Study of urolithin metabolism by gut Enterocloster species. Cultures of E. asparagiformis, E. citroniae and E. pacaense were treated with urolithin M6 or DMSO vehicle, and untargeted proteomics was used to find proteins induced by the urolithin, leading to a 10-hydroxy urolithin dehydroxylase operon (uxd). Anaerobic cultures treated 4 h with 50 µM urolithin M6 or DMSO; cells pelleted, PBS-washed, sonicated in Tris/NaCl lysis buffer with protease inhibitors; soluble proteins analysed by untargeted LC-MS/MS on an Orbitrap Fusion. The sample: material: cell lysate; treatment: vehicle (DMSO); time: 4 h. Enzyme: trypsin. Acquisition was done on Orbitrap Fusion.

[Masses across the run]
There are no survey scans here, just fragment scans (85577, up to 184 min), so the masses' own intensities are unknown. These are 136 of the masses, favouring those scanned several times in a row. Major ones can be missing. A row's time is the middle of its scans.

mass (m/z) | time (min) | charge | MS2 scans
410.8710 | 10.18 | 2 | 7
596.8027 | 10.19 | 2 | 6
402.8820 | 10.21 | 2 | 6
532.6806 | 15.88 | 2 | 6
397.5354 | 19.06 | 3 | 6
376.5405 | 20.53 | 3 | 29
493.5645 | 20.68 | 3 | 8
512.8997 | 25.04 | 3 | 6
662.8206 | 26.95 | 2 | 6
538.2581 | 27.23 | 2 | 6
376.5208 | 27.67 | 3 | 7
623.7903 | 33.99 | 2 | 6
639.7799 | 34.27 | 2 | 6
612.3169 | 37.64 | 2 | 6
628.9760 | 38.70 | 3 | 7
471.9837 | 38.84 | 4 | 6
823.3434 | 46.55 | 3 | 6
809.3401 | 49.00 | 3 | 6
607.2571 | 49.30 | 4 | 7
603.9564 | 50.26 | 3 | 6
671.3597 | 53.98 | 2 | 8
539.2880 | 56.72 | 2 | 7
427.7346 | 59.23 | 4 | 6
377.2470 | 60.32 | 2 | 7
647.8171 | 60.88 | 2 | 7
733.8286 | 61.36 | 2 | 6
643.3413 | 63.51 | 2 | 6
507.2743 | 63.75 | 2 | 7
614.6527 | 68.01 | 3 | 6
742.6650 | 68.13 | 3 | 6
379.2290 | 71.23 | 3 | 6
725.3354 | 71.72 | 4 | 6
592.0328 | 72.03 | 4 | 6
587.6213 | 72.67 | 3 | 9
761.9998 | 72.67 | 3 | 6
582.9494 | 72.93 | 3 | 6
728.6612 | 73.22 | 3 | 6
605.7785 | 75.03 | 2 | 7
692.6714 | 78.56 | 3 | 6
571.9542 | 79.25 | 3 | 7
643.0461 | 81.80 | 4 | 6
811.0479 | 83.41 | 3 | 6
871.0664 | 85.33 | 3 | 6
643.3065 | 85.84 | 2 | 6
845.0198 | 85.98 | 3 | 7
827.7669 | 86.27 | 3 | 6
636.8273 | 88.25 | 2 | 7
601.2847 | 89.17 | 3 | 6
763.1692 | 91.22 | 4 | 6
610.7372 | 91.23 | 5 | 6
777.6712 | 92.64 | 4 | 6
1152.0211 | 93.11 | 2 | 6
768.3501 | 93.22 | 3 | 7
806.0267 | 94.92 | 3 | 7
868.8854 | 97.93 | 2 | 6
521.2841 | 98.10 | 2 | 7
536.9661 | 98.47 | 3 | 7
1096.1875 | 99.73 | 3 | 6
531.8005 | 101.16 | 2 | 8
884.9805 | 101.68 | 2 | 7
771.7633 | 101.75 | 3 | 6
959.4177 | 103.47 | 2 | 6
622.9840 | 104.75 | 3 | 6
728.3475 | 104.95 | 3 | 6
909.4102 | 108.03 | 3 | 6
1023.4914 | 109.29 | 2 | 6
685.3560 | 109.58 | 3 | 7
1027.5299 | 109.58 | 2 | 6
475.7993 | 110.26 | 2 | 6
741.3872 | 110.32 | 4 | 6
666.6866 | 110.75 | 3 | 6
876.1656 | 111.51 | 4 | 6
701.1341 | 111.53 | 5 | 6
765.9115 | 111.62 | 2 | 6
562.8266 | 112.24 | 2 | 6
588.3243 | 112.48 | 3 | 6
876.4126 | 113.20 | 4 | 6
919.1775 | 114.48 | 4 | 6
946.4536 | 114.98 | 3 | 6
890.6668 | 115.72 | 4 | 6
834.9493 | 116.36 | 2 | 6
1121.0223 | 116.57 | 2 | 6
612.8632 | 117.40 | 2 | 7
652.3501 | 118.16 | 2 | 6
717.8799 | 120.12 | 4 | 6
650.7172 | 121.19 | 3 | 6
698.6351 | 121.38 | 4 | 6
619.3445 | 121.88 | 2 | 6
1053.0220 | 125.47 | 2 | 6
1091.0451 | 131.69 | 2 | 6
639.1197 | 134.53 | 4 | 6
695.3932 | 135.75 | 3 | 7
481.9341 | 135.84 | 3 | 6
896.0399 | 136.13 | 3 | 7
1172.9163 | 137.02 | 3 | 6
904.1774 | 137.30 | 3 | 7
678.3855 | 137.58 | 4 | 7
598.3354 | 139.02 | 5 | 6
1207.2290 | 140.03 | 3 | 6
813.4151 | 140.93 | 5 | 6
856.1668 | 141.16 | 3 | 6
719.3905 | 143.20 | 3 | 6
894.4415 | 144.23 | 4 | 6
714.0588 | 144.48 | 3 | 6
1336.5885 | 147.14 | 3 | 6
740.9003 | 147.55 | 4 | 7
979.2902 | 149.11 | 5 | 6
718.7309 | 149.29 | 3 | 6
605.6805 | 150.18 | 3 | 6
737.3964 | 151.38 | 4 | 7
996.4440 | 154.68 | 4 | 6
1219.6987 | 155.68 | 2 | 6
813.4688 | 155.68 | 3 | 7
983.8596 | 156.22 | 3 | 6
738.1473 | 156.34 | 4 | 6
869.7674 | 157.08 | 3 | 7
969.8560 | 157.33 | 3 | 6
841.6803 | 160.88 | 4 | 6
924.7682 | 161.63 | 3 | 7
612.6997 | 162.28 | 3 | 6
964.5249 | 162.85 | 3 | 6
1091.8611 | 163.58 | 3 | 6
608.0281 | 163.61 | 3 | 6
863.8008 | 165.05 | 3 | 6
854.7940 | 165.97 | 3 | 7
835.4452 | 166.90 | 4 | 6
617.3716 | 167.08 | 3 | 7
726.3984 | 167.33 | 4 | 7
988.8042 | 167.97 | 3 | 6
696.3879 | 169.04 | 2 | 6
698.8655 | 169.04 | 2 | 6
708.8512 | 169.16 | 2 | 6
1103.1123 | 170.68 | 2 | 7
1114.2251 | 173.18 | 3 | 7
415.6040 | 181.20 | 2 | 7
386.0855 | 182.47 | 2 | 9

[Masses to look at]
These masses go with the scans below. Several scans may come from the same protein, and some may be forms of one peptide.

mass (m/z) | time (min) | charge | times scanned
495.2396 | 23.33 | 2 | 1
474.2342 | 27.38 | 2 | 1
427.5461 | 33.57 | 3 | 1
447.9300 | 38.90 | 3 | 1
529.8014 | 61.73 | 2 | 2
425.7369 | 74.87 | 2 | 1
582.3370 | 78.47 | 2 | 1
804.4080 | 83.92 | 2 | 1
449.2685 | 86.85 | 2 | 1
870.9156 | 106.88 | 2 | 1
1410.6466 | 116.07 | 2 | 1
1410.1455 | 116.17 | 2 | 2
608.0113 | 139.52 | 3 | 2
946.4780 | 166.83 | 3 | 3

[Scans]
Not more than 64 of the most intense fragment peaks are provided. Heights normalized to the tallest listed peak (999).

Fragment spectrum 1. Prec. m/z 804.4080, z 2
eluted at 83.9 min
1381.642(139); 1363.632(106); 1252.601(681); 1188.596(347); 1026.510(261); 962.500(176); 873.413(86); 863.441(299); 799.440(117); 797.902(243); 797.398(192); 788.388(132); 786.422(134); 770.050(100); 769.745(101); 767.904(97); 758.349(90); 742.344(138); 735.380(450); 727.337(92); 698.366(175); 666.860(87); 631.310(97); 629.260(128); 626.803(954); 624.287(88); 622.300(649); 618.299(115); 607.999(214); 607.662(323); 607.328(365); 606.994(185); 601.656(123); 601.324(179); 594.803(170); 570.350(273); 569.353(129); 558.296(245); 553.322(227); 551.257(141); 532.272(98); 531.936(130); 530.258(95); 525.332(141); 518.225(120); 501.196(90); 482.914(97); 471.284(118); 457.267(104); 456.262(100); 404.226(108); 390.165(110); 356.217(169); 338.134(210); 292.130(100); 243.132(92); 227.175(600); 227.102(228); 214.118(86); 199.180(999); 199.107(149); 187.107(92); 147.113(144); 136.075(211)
Call: LIEPEYQIAM[Oxidation]TQR (confident, 99%)
Assigned peaks: 136.08 -> Y immonium | 199.11 -> internal EP-CO | 199.18 -> a2 | 227.10 -> internal EP | 227.18 -> b2 | 243.13 -> internal IE | 292.13 -> internal YQ | 356.22 -> b3 | 390.17 -> internal PEY | 404.23 -> y3 | 518.23 -> internal PEYQ | 551.26 -> y4 | 558.30 -> y5-CH4SO | 594.80 -> y10-CH4SO(2+) | 618.30 -> y10-NH3(2+) | 622.30 -> y5 | 626.80 -> y10(2+) | 631.31 -> internal PEYQI | 735.38 -> y6 | 799.44 -> y7-CH4SO | 863.44 -> y7 | 962.50 -> y8-CH4SO | 1026.51 -> y8 | 1188.60 -> y10-CH4SO | 1252.60 -> y10 | 1363.63 -> y11-H2O | 1381.64 -> y11

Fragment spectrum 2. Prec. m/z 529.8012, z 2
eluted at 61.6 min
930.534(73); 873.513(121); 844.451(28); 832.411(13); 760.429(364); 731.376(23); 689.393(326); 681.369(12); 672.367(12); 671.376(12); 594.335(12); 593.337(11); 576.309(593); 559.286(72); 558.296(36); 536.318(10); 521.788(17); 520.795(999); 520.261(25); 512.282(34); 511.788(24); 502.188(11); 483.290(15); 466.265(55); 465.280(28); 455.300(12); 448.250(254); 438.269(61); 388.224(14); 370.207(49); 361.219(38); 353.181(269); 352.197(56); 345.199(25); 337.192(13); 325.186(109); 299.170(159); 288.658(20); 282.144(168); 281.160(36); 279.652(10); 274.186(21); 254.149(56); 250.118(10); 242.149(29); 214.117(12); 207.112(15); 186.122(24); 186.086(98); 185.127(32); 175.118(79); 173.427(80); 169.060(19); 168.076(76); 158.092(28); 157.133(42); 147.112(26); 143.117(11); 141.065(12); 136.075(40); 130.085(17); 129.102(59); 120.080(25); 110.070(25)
Call: QGLAIQSSVR (confident, 99%)
Assigned peaks: 157.13 -> internal LA-CO | 158.09 -> a2 | 168.08 -> b2-H2O | 169.06 -> b2-NH3 | 175.12 -> y1 | 185.13 -> internal LA | 186.09 -> b2 | 242.15 -> internal IQ | 274.19 -> y2 | 279.65 -> y5-H2O(2+) | 281.16 -> b3-H2O | 282.14 -> b3-NH3 | 288.66 -> y5(2+) | 299.17 -> b3 | 345.20 -> y6(2+) | 352.20 -> b4-H2O | 353.18 -> b4-NH3 | 361.22 -> y3 | 370.21 -> b4 | 448.25 -> y4 | 455.30 -> a5 | 465.28 -> b5-H2O | 466.27 -> b5-NH3 | 483.29 -> b5 | 520.80 -> precursor-H2O(2+) | 558.30 -> y5-H2O | 559.29 -> y5-NH3 | 576.31 -> y5 | 593.34 -> b6-H2O | 671.38 -> y6-H2O | 672.37 -> y6-NH3 | 689.39 -> y6 | 760.43 -> y7 | 873.51 -> y8 | 930.53 -> y9

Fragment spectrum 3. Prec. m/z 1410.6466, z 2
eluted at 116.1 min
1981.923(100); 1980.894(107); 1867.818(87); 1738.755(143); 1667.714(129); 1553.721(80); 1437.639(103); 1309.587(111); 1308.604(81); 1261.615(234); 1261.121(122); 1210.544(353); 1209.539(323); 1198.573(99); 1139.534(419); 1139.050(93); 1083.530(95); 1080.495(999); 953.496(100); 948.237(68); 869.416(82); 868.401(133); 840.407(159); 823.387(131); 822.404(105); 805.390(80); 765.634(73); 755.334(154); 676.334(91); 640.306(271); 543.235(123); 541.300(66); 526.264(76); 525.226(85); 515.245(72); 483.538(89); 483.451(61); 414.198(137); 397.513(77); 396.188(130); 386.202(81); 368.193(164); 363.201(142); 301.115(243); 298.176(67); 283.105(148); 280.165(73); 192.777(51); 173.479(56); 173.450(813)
Call: EGNIEPSILEAN[Deamidated]DEVEPDLDNYSTR (probable, 85%)
Assigned peaks: 280.17 -> internal PSI-H2O | 283.11 -> b3-H2O | 298.18 -> internal PSI | 301.12 -> b3 | 363.20 -> y3 | 386.20 -> a4 | 396.19 -> b4-H2O | 414.20 -> b4 | 515.25 -> a5 | 525.23 -> b5-H2O | 526.26 -> y4 | 543.24 -> b5 | 640.31 -> b6 | 755.33 -> y6 | 822.40 -> b8-H2O | 823.39 -> b8-NH3 | 840.41 -> b8 | 868.40 -> y7 | 953.50 -> b9 | 1080.50 -> y9 | 1139.53 -> y20(2+) | 1209.54 -> y10 | 1210.54 -> y10+i | 1308.60 -> y11 | 1437.64 -> y12 | 1667.71 -> y14 | 1738.76 -> y15 | 1867.82 -> y16 | 1980.89 -> y17

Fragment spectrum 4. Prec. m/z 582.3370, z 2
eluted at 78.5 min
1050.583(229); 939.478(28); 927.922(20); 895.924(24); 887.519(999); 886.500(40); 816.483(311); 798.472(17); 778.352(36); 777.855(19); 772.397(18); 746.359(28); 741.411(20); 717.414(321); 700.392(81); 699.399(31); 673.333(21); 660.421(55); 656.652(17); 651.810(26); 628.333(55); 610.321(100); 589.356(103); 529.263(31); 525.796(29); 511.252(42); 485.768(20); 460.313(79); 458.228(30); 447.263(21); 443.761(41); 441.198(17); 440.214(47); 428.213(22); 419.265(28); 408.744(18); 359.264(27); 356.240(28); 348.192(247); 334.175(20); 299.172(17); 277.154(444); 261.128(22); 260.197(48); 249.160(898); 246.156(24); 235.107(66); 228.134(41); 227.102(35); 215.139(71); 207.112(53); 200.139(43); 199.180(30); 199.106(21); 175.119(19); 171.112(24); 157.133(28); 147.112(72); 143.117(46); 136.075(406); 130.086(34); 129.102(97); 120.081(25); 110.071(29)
Call: IYAVQETVIK (confident, 99%)
Assigned peaks: 129.10 -> y1-H2O | 130.09 -> y1-NH3 | 136.08 -> Y immonium | 143.12 -> internal AV-CO | 147.11 -> y1 | 171.11 -> internal AV | 200.14 -> internal VQ-CO | 207.11 -> internal YA-CO | 228.13 -> internal VQ | 235.11 -> internal YA | 249.16 -> a2 | 260.20 -> y2 | 277.15 -> b2 | 299.17 -> internal AVQ | 334.18 -> internal YAV | 348.19 -> b3 | 359.26 -> y3 | 408.74 -> y7(2+) | 419.27 -> a4 | 428.21 -> internal AVQE | 447.26 -> b4 | 458.23 -> internal VQET | 460.31 -> y4 | 525.80 -> y9(2+) | 589.36 -> y5 | 699.40 -> y6-H2O | 700.39 -> y6-NH3 | 717.41 -> y6 | 798.47 -> y7-H2O | 816.48 -> y7 | 887.52 -> y8 | 1050.58 -> y9

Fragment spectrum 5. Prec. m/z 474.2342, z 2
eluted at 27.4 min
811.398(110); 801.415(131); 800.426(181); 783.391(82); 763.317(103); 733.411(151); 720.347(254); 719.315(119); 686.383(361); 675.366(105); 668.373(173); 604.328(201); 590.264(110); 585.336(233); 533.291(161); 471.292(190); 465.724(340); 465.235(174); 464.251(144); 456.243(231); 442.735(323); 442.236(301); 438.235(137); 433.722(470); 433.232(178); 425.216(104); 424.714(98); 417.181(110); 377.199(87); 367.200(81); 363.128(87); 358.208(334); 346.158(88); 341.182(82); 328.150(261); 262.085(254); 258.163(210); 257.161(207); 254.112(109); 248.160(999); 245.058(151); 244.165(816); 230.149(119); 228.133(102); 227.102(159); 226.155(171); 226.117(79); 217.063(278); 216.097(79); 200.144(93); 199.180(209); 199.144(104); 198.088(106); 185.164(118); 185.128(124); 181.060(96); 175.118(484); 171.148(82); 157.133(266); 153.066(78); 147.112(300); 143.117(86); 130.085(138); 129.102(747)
Call: M[Oxidation]NTNINPK (confident, 99%)
Assigned peaks: 129.10 -> y1-H2O | 130.09 -> y1-NH3 | 147.11 -> y1 | 198.09 -> b2-CH4SO | 226.16 -> y2-H2O | 244.17 -> y2 | 245.06 -> b2-NH3 | 262.09 -> b2 | 341.18 -> y3-NH3 | 358.21 -> y3 | 363.13 -> b3 | 442.24 -> precursor-CH4SO(2+) | 442.74 -> precursor-CH4SO(2+)+i | 465.24 -> precursor-H2O(2+) | 465.72 -> precursor-NH3(2+) | 471.29 -> y4 | 585.34 -> y5 | 590.26 -> b5 | 668.37 -> y6-H2O | 686.38 -> y6 | 783.39 -> y7-NH3 | 800.43 -> y7

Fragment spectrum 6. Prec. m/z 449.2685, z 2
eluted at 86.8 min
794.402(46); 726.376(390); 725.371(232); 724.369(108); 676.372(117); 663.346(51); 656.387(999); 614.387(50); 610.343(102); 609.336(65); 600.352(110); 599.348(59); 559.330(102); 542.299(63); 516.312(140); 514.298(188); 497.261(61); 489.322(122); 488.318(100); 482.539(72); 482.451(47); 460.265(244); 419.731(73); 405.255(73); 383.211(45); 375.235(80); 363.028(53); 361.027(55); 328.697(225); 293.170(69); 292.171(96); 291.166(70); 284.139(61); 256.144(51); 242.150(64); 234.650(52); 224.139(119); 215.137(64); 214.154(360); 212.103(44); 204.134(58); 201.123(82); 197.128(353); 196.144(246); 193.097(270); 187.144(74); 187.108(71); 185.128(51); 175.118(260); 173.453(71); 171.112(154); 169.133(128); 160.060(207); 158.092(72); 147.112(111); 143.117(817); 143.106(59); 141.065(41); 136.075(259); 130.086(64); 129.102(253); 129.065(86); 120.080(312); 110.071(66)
Call: QIPVWVR (possible, 55%)
Assigned peaks: 158.09 -> y1-NH3 | 175.12 -> y1 | 214.15 -> a2 | 224.14 -> b2-H2O | 242.15 -> b2 | 328.70 -> y5(2+) | 460.27 -> y3 | 542.30 -> y4-NH3 | 559.33 -> y4 | 656.39 -> y5

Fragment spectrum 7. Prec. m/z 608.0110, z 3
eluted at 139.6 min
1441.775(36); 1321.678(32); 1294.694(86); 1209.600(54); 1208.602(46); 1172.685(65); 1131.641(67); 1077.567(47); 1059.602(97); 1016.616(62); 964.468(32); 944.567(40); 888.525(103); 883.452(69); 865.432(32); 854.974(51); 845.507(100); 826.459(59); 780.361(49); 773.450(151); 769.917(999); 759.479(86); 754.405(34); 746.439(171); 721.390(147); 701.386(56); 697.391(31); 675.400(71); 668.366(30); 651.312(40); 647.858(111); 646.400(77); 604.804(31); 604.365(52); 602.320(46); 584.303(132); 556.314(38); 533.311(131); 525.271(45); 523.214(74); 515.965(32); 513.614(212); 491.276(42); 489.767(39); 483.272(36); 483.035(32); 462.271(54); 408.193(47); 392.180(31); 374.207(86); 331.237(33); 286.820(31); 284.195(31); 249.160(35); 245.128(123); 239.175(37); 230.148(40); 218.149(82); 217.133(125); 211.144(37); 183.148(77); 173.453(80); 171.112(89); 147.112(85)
Call: LGIPFYDKELIAMIAK (confident, 99%)
Assigned peaks: 147.11 -> y1 | 171.11 -> b2 | 183.15 -> internal IP-CO | 211.14 -> internal IP | 217.13 -> internal PF-CO | 218.15 -> y2 | 245.13 -> internal PF | 284.20 -> b3 | 331.24 -> y3 | 408.19 -> internal PFY | 462.27 -> y4 | 513.61 -> y13(3+) | 523.21 -> internal PFYD | 533.31 -> y5 | 646.40 -> y6 | 647.86 -> y11(2+) | 651.31 -> internal PFYDK | 721.39 -> y12(2+) | 759.48 -> y7 | 769.92 -> y13(2+) | 826.46 -> y14(2+) | 854.97 -> y15(2+) | 888.53 -> y8 | 1016.62 -> y9 | 1131.64 -> y10 | 1294.69 -> y11 | 1441.78 -> y12

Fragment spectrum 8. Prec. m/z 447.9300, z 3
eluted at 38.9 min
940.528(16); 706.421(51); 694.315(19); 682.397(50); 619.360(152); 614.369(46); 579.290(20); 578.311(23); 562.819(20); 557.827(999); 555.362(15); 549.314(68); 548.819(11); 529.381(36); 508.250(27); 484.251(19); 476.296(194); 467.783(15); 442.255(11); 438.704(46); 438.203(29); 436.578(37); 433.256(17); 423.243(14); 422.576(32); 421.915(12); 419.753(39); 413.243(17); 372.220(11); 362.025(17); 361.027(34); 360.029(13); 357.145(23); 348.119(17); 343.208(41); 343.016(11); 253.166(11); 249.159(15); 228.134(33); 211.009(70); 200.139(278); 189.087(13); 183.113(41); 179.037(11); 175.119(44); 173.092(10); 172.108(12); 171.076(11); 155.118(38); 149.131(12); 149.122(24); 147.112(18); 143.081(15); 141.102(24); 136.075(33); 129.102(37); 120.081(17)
Call: NIYIRPNKPAR (confident, 99%)
Assigned peaks: 136.08 -> Y immonium | 172.11 -> y3(2+) | 175.12 -> y1 | 200.14 -> a2 | 228.13 -> b2 | 343.21 -> y3 | 372.22 -> y9(3+) | 419.75 -> y7(2+) | 433.26 -> internal YIR | 442.26 -> precursor-NH3(3+) | 467.78 -> y8-NH3(2+) | 476.30 -> y8(2+) | 548.82 -> b9(2+) | 549.31 -> y9-NH3(2+) | 557.83 -> y9(2+) | 614.37 -> y10(2+) | 682.40 -> y6

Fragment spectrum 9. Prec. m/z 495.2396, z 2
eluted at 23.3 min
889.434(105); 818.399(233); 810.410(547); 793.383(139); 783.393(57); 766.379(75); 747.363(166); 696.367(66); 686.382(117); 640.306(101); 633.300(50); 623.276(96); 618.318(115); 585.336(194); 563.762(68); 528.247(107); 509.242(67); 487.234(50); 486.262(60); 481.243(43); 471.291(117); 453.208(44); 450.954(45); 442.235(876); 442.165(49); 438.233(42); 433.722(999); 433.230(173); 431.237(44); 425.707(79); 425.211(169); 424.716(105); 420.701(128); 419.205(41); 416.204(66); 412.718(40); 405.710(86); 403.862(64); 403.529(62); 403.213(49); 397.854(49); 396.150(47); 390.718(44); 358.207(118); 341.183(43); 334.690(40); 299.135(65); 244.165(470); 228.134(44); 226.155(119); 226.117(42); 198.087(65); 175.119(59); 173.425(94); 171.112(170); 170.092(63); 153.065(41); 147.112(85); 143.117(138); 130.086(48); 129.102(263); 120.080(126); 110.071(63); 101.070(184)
Relative to scan 5, this peptide measures about 42.01 Da heavier. Shared peaks include that scan's y1, y2, y3, y4, y5 and y6.
Call: [Acetyl]-M[Oxidation]NTNINPK (confident, 99%)
Assigned peaks: 129.10 -> y1-H2O | 130.09 -> y1-NH3 | 147.11 -> y1 | 226.16 -> y2-H2O | 244.17 -> y2 | 334.69 -> y6-H2O(2+) | 341.18 -> y3-NH3 | 358.21 -> y3 | 471.29 -> y4 | 585.34 -> y5 | 686.38 -> y6 | 783.39 -> y7-NH3
Probably co-isolated: VAAENGATAGK (2+, m/z 494.76): 171.11 -> b2 | 618.32 -> y7 | 747.36 -> y8 | 818.40 -> y9 | 889.43 -> y10

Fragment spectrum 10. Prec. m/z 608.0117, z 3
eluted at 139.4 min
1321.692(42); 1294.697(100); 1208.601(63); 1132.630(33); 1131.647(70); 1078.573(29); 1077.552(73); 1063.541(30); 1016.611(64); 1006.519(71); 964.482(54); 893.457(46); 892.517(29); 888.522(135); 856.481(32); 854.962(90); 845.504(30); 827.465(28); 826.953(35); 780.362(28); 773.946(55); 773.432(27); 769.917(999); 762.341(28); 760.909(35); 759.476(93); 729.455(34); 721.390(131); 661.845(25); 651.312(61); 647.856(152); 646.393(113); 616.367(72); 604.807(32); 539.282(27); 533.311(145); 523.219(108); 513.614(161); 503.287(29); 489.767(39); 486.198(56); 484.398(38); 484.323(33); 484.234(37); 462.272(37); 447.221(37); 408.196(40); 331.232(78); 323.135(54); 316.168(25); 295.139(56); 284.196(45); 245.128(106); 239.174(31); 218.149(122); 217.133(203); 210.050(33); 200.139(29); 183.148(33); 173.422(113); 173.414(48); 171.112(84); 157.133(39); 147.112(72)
The same precursor as scan 7 and at about the same time. Shared peaks include that scan's y9, y10, y11, y11(2+), y12(2+), y13(2+), y13(3+) and y15(2+).
Call: LGIPFYDKELIAMIAK (confident, 99%)
Assigned peaks: 147.11 -> y1 | 171.11 -> b2 | 200.14 -> y2-H2O | 217.13 -> internal PF-CO | 218.15 -> y2 | 245.13 -> internal PF | 284.20 -> b3 | 316.17 -> internal IAM | 331.23 -> y3 | 462.27 -> y4 | 513.61 -> y13(3+) | 523.22 -> internal PFYD | 533.31 -> y5 | 646.39 -> y6 | 647.86 -> y11(2+) | 651.31 -> internal PFYDK | 721.39 -> y12(2+) | 759.48 -> y7 | 760.91 -> y13-H2O(2+) | 769.92 -> y13(2+) | 854.96 -> y15(2+) | 888.52 -> y8 | 1016.61 -> y9 | 1063.54 -> b9 | 1131.65 -> y10 | 1294.70 -> y11

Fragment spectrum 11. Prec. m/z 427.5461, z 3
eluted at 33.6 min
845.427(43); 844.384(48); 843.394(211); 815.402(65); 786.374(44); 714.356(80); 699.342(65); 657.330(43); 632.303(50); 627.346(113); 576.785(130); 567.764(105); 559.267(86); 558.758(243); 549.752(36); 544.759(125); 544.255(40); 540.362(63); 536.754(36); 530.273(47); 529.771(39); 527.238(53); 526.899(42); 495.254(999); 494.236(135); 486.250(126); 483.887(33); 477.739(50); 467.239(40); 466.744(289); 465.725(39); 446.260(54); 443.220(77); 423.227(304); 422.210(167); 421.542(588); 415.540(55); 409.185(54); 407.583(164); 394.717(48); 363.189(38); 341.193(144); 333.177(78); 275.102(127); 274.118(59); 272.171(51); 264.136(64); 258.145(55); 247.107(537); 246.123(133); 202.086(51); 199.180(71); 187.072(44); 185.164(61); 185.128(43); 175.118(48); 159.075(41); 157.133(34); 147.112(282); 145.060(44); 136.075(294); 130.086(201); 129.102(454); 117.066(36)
Call: QYGSGGRELGEK (confident, 99%)
Assigned peaks: 117.07 -> internal GS-CO | 129.10 -> y1-H2O | 130.09 -> y1-NH3 | 136.08 -> Y immonium | 145.06 -> internal GS | 147.11 -> y1 | 159.08 -> internal GE-CO | 187.07 -> internal GE | 258.15 -> y2-H2O | 264.14 -> a2 | 274.12 -> b2-H2O | 275.10 -> b2-NH3 | 333.18 -> y3 | 394.72 -> y7(2+) | 409.19 -> b8-H2O(2+) | 421.54 -> precursor-H2O(3+) | 423.23 -> y8(2+) | 446.26 -> y4 | 465.73 -> b9-H2O(2+) | 466.74 -> y9(2+) | 486.25 -> y10-H2O(2+) | 494.24 -> b10-H2O(2+) | 495.25 -> y10(2+) | 558.76 -> b11-H2O(2+) | 567.76 -> b11(2+) | 576.79 -> y11(2+)

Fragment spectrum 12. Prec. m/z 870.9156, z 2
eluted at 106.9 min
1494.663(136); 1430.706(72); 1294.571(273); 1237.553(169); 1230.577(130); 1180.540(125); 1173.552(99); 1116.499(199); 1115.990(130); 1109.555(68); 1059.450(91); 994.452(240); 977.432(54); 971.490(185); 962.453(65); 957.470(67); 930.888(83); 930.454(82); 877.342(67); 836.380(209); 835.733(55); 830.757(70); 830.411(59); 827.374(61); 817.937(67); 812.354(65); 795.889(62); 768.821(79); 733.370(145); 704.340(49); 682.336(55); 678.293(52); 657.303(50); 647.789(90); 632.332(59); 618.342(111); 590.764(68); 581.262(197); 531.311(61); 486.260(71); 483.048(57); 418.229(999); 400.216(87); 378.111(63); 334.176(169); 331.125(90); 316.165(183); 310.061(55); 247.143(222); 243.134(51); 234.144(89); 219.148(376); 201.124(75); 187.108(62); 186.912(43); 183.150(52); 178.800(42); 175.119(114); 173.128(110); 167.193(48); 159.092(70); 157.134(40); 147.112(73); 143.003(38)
Call: FVSLGGWNM[Oxidation]DSLPSSK (confident, 99%)
Assigned peaks: 147.11 -> y1 | 159.09 -> W immonium | 173.13 -> internal SL-CO | 187.11 -> internal VS | 201.12 -> internal SL | 219.15 -> a2 | 234.14 -> y2 | 247.14 -> b2 | 316.17 -> b3-H2O | 334.18 -> b3 | 400.22 -> y4-H2O | 418.23 -> y4 | 531.31 -> y5 | 590.76 -> y10(2+) | 618.34 -> y6 | 647.79 -> y12(2+) | 704.34 -> y13(2+) | 733.37 -> y7 | 930.45 -> y9-CH4SO | 977.43 -> y9-NH3 | 994.45 -> y9 | 1173.55 -> y11-CH4SO | 1180.54 -> y10 | 1230.58 -> y12-CH4SO | 1237.55 -> y11 | 1294.57 -> y12 | 1494.66 -> y14

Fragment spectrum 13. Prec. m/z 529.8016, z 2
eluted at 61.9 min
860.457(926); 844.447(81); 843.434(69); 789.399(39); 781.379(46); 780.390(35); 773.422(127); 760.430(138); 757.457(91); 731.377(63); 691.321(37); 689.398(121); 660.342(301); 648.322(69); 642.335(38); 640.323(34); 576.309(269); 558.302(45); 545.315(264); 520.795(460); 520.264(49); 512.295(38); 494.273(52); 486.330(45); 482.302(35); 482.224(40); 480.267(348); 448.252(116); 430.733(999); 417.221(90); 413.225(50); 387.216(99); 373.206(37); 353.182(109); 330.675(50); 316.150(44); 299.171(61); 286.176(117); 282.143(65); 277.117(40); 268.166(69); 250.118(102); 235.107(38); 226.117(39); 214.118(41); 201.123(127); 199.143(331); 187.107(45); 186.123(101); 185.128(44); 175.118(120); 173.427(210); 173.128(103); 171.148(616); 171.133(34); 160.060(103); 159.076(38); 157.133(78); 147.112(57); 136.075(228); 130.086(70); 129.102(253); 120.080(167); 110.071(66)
The same precursor as scan 2 and at about the same time. Recurring here: scan 2's b3, y1, y4, y5, y6 and y7.
Call: QGLAIQSSVR (confident, 99%)
Assigned peaks: 175.12 -> y1 | 282.14 -> b3-NH3 | 299.17 -> b3 | 353.18 -> b4-NH3 | 448.25 -> y4 | 520.80 -> precursor-H2O(2+) | 558.30 -> y5-H2O | 576.31 -> y5 | 689.40 -> y6 | 760.43 -> y7

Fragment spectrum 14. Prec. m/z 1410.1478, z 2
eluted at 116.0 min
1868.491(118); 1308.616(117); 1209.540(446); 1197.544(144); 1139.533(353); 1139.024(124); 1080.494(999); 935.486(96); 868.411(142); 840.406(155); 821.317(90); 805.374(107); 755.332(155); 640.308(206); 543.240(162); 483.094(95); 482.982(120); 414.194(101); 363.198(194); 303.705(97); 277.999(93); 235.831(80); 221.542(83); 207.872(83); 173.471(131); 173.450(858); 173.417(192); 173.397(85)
Compared with scan 3, this peptide measures about 1.00 Da lighter. Shared peaks include that scan's b5, b8, y3, y6, y7, y9, y10 and y11. Moved by the same mass, divided by the ion's charge: that scan's y20(2+) to 1139.02.
Call: EGNIEPSILEANDEVEPDLDNYSTR (probable, 90%)
Assigned peaks: 363.20 -> y3 | 414.19 -> b4 | 543.24 -> b5 | 640.31 -> y5 | 755.33 -> y6 | 840.41 -> b8 | 868.41 -> y7 | 935.49 -> b9-H2O | 1080.49 -> y9 | 1139.02 -> y20(2+) | 1209.54 -> y10 | 1308.62 -> y11

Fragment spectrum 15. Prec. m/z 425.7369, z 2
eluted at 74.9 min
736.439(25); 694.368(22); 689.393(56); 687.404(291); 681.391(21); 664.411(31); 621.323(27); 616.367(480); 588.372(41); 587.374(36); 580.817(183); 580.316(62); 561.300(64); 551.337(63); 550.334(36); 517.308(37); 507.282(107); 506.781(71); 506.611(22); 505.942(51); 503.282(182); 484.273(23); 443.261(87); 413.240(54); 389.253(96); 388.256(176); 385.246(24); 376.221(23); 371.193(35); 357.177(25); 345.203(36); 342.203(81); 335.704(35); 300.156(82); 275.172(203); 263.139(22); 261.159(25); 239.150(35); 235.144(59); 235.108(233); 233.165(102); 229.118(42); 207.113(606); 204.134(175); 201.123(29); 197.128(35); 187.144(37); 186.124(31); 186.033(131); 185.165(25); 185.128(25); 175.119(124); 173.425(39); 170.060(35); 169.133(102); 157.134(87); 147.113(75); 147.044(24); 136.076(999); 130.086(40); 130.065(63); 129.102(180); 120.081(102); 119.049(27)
Call: YALDLAGK (confident, 99%)
Assigned peaks: 129.10 -> y1-H2O | 130.09 -> y1-NH3 | 136.08 -> Y immonium | 147.11 -> y1 | 157.13 -> internal AL-CO | 185.13 -> internal AL | 186.12 -> y2-H2O | 201.12 -> internal LD-CO | 204.13 -> y2 | 207.11 -> a2 | 229.12 -> internal LD | 235.11 -> b2 | 275.17 -> y3 | 300.16 -> internal ALD | 342.20 -> internal LDL | 357.18 -> internal DLAG | 388.26 -> y4 | 413.24 -> internal ALDL | 503.28 -> y5 | 616.37 -> y6 | 687.40 -> y7

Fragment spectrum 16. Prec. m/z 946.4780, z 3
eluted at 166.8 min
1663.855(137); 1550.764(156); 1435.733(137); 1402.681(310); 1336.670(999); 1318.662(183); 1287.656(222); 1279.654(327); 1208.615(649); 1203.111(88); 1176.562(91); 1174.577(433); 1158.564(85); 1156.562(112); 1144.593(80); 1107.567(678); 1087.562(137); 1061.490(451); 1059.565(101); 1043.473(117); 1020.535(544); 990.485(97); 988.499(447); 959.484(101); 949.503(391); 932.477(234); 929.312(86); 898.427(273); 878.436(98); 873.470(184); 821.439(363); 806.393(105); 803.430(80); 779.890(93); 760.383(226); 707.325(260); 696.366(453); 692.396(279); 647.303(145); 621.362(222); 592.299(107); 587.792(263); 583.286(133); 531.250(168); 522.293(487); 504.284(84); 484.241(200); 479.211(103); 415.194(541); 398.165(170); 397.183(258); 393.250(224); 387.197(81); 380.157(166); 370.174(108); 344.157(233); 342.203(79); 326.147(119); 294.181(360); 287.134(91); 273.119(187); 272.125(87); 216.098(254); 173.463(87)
Call: SQGAAPAISDYIIDVGATSAQEAVEVFK (confident, 99%)
Assigned peaks: 216.10 -> b2 | 272.13 -> internal DVG | 273.12 -> b3 | 287.13 -> internal SAQ | 294.18 -> y2 | 326.15 -> b4-H2O | 342.20 -> internal IID | 344.16 -> b4 | 387.20 -> a5 | 393.25 -> y3 | 397.18 -> b5-H2O | 398.17 -> b5-NH3 | 415.19 -> b5 | 479.21 -> internal ISDY | 484.24 -> internal PAISD | 504.28 -> y4-H2O | 522.29 -> y4 | 583.29 -> b7 | 621.36 -> y5 | 647.30 -> internal PAISDY | 692.40 -> y6 | 696.37 -> b8 | 803.43 -> y7-H2O | 821.44 -> y7 | 898.43 -> b10 | 932.48 -> y8-NH3 | 949.50 -> y8 | 1020.54 -> y9 | 1043.47 -> b11-H2O | 1061.49 -> b11 | 1107.57 -> y10 | 1156.56 -> b12-H2O | 1174.58 -> b12 | 1203.11 -> y23-H2O(2+) | 1208.62 -> y11 | 1279.65 -> y12 | 1287.66 -> b13 | 1318.66 -> y13-H2O | 1336.67 -> y13 | 1402.68 -> b14 | 1435.73 -> y14 | 1550.76 -> y15 | 1663.86 -> y16

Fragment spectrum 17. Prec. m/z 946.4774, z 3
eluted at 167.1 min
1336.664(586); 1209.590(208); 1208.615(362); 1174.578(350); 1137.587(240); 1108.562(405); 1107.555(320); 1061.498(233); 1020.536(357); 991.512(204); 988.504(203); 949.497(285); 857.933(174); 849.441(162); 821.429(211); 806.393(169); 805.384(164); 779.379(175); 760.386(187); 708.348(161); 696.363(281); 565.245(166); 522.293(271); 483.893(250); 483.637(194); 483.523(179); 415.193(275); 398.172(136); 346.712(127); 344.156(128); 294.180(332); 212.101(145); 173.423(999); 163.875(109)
The same precursor as scan 16 and at about the same time. Recurring here: that scan's y2, y4, y7, y8, y9, y10, y11 and y13.
Call: SQGAAPAISDYIIDVGATSAQEAVEVFK (probable, 90%)
Assigned peaks: 294.18 -> y2 | 344.16 -> b4 | 398.17 -> b5-NH3 | 415.19 -> b5 | 522.29 -> y4 | 696.36 -> b8 | 821.43 -> y7 | 949.50 -> y8 | 1020.54 -> y9 | 1061.50 -> b11 | 1107.56 -> y10 | 1108.56 -> y10+i | 1174.58 -> b12 | 1208.62 -> y11 | 1336.66 -> y13

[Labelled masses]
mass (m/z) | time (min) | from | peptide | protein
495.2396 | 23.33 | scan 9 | [Acetyl]-M[Oxidation]NTNINPK | M42 glutamyl aminopeptidase (C0CUZ9)
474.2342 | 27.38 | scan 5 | M[Oxidation]NTNINPK | M42 glutamyl aminopeptidase (C0CUZ9)
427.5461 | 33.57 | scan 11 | QYGSGGRELGEK | Cytidylate kinase (A0A3E2VDB0)
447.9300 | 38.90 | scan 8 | NIYIRPNKPAR | M42 glutamyl aminopeptidase (C0CUZ9)
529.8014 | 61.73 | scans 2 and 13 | QGLAIQSSVR | M42 glutamyl aminopeptidase (C0CUZ9)
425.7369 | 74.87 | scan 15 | YALDLAGK | M42 glutamyl aminopeptidase (C0CUZ9)
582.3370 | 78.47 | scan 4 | IYAVQETVIK | Cytidylate kinase (A0A3E2VDB0)
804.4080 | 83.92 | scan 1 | LIEPEYQIAM[Oxidation]TQR | Cytidylate kinase (A0A3E2VDB0)
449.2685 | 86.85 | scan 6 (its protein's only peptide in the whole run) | QIPVWVR (uncertain) | pflA, if the peptide is right (rests on one peptide)
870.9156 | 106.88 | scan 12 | FVSLGGWNM[Oxidation]DSLPSSK | M42 glutamyl aminopeptidase (C0CUZ9)
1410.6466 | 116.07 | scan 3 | EGNIEPSILEAN[Deamidated]DEVEPDLDNYSTR | Cytidylate kinase (A0A3E2VDB0)
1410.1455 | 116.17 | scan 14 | EGNIEPSILEANDEVEPDLDNYSTR | Cytidylate kinase (A0A3E2VDB0)
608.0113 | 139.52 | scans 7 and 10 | LGIPFYDKELIAMIAK | Cytidylate kinase (A0A3E2VDB0)
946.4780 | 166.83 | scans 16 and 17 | SQGAAPAISDYIIDVGATSAQEAVEVFK | M42 glutamyl aminopeptidase (C0CUZ9)

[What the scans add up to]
- Scans 1, 3, 4, 7, 10, 11 and 14: 5 peptides of Cytidylate kinase (ABID13_002593, A0A3E2VDB0, Enterocloster citroniae). These scans cover residues 10-21 and 26-89 of its 194 residues.
- Scans 2, 5, 8, 9, 12, 13, 15, 16 and 17: 6 peptides of M42 glutamyl aminopeptidase (CLOSTASPAR_00800, C0CUZ9, [Clostridium] asparagiforme). These scans cover residues 1-8, 50-60, 89-104, 133-160 and 283-300 of its 363 residues.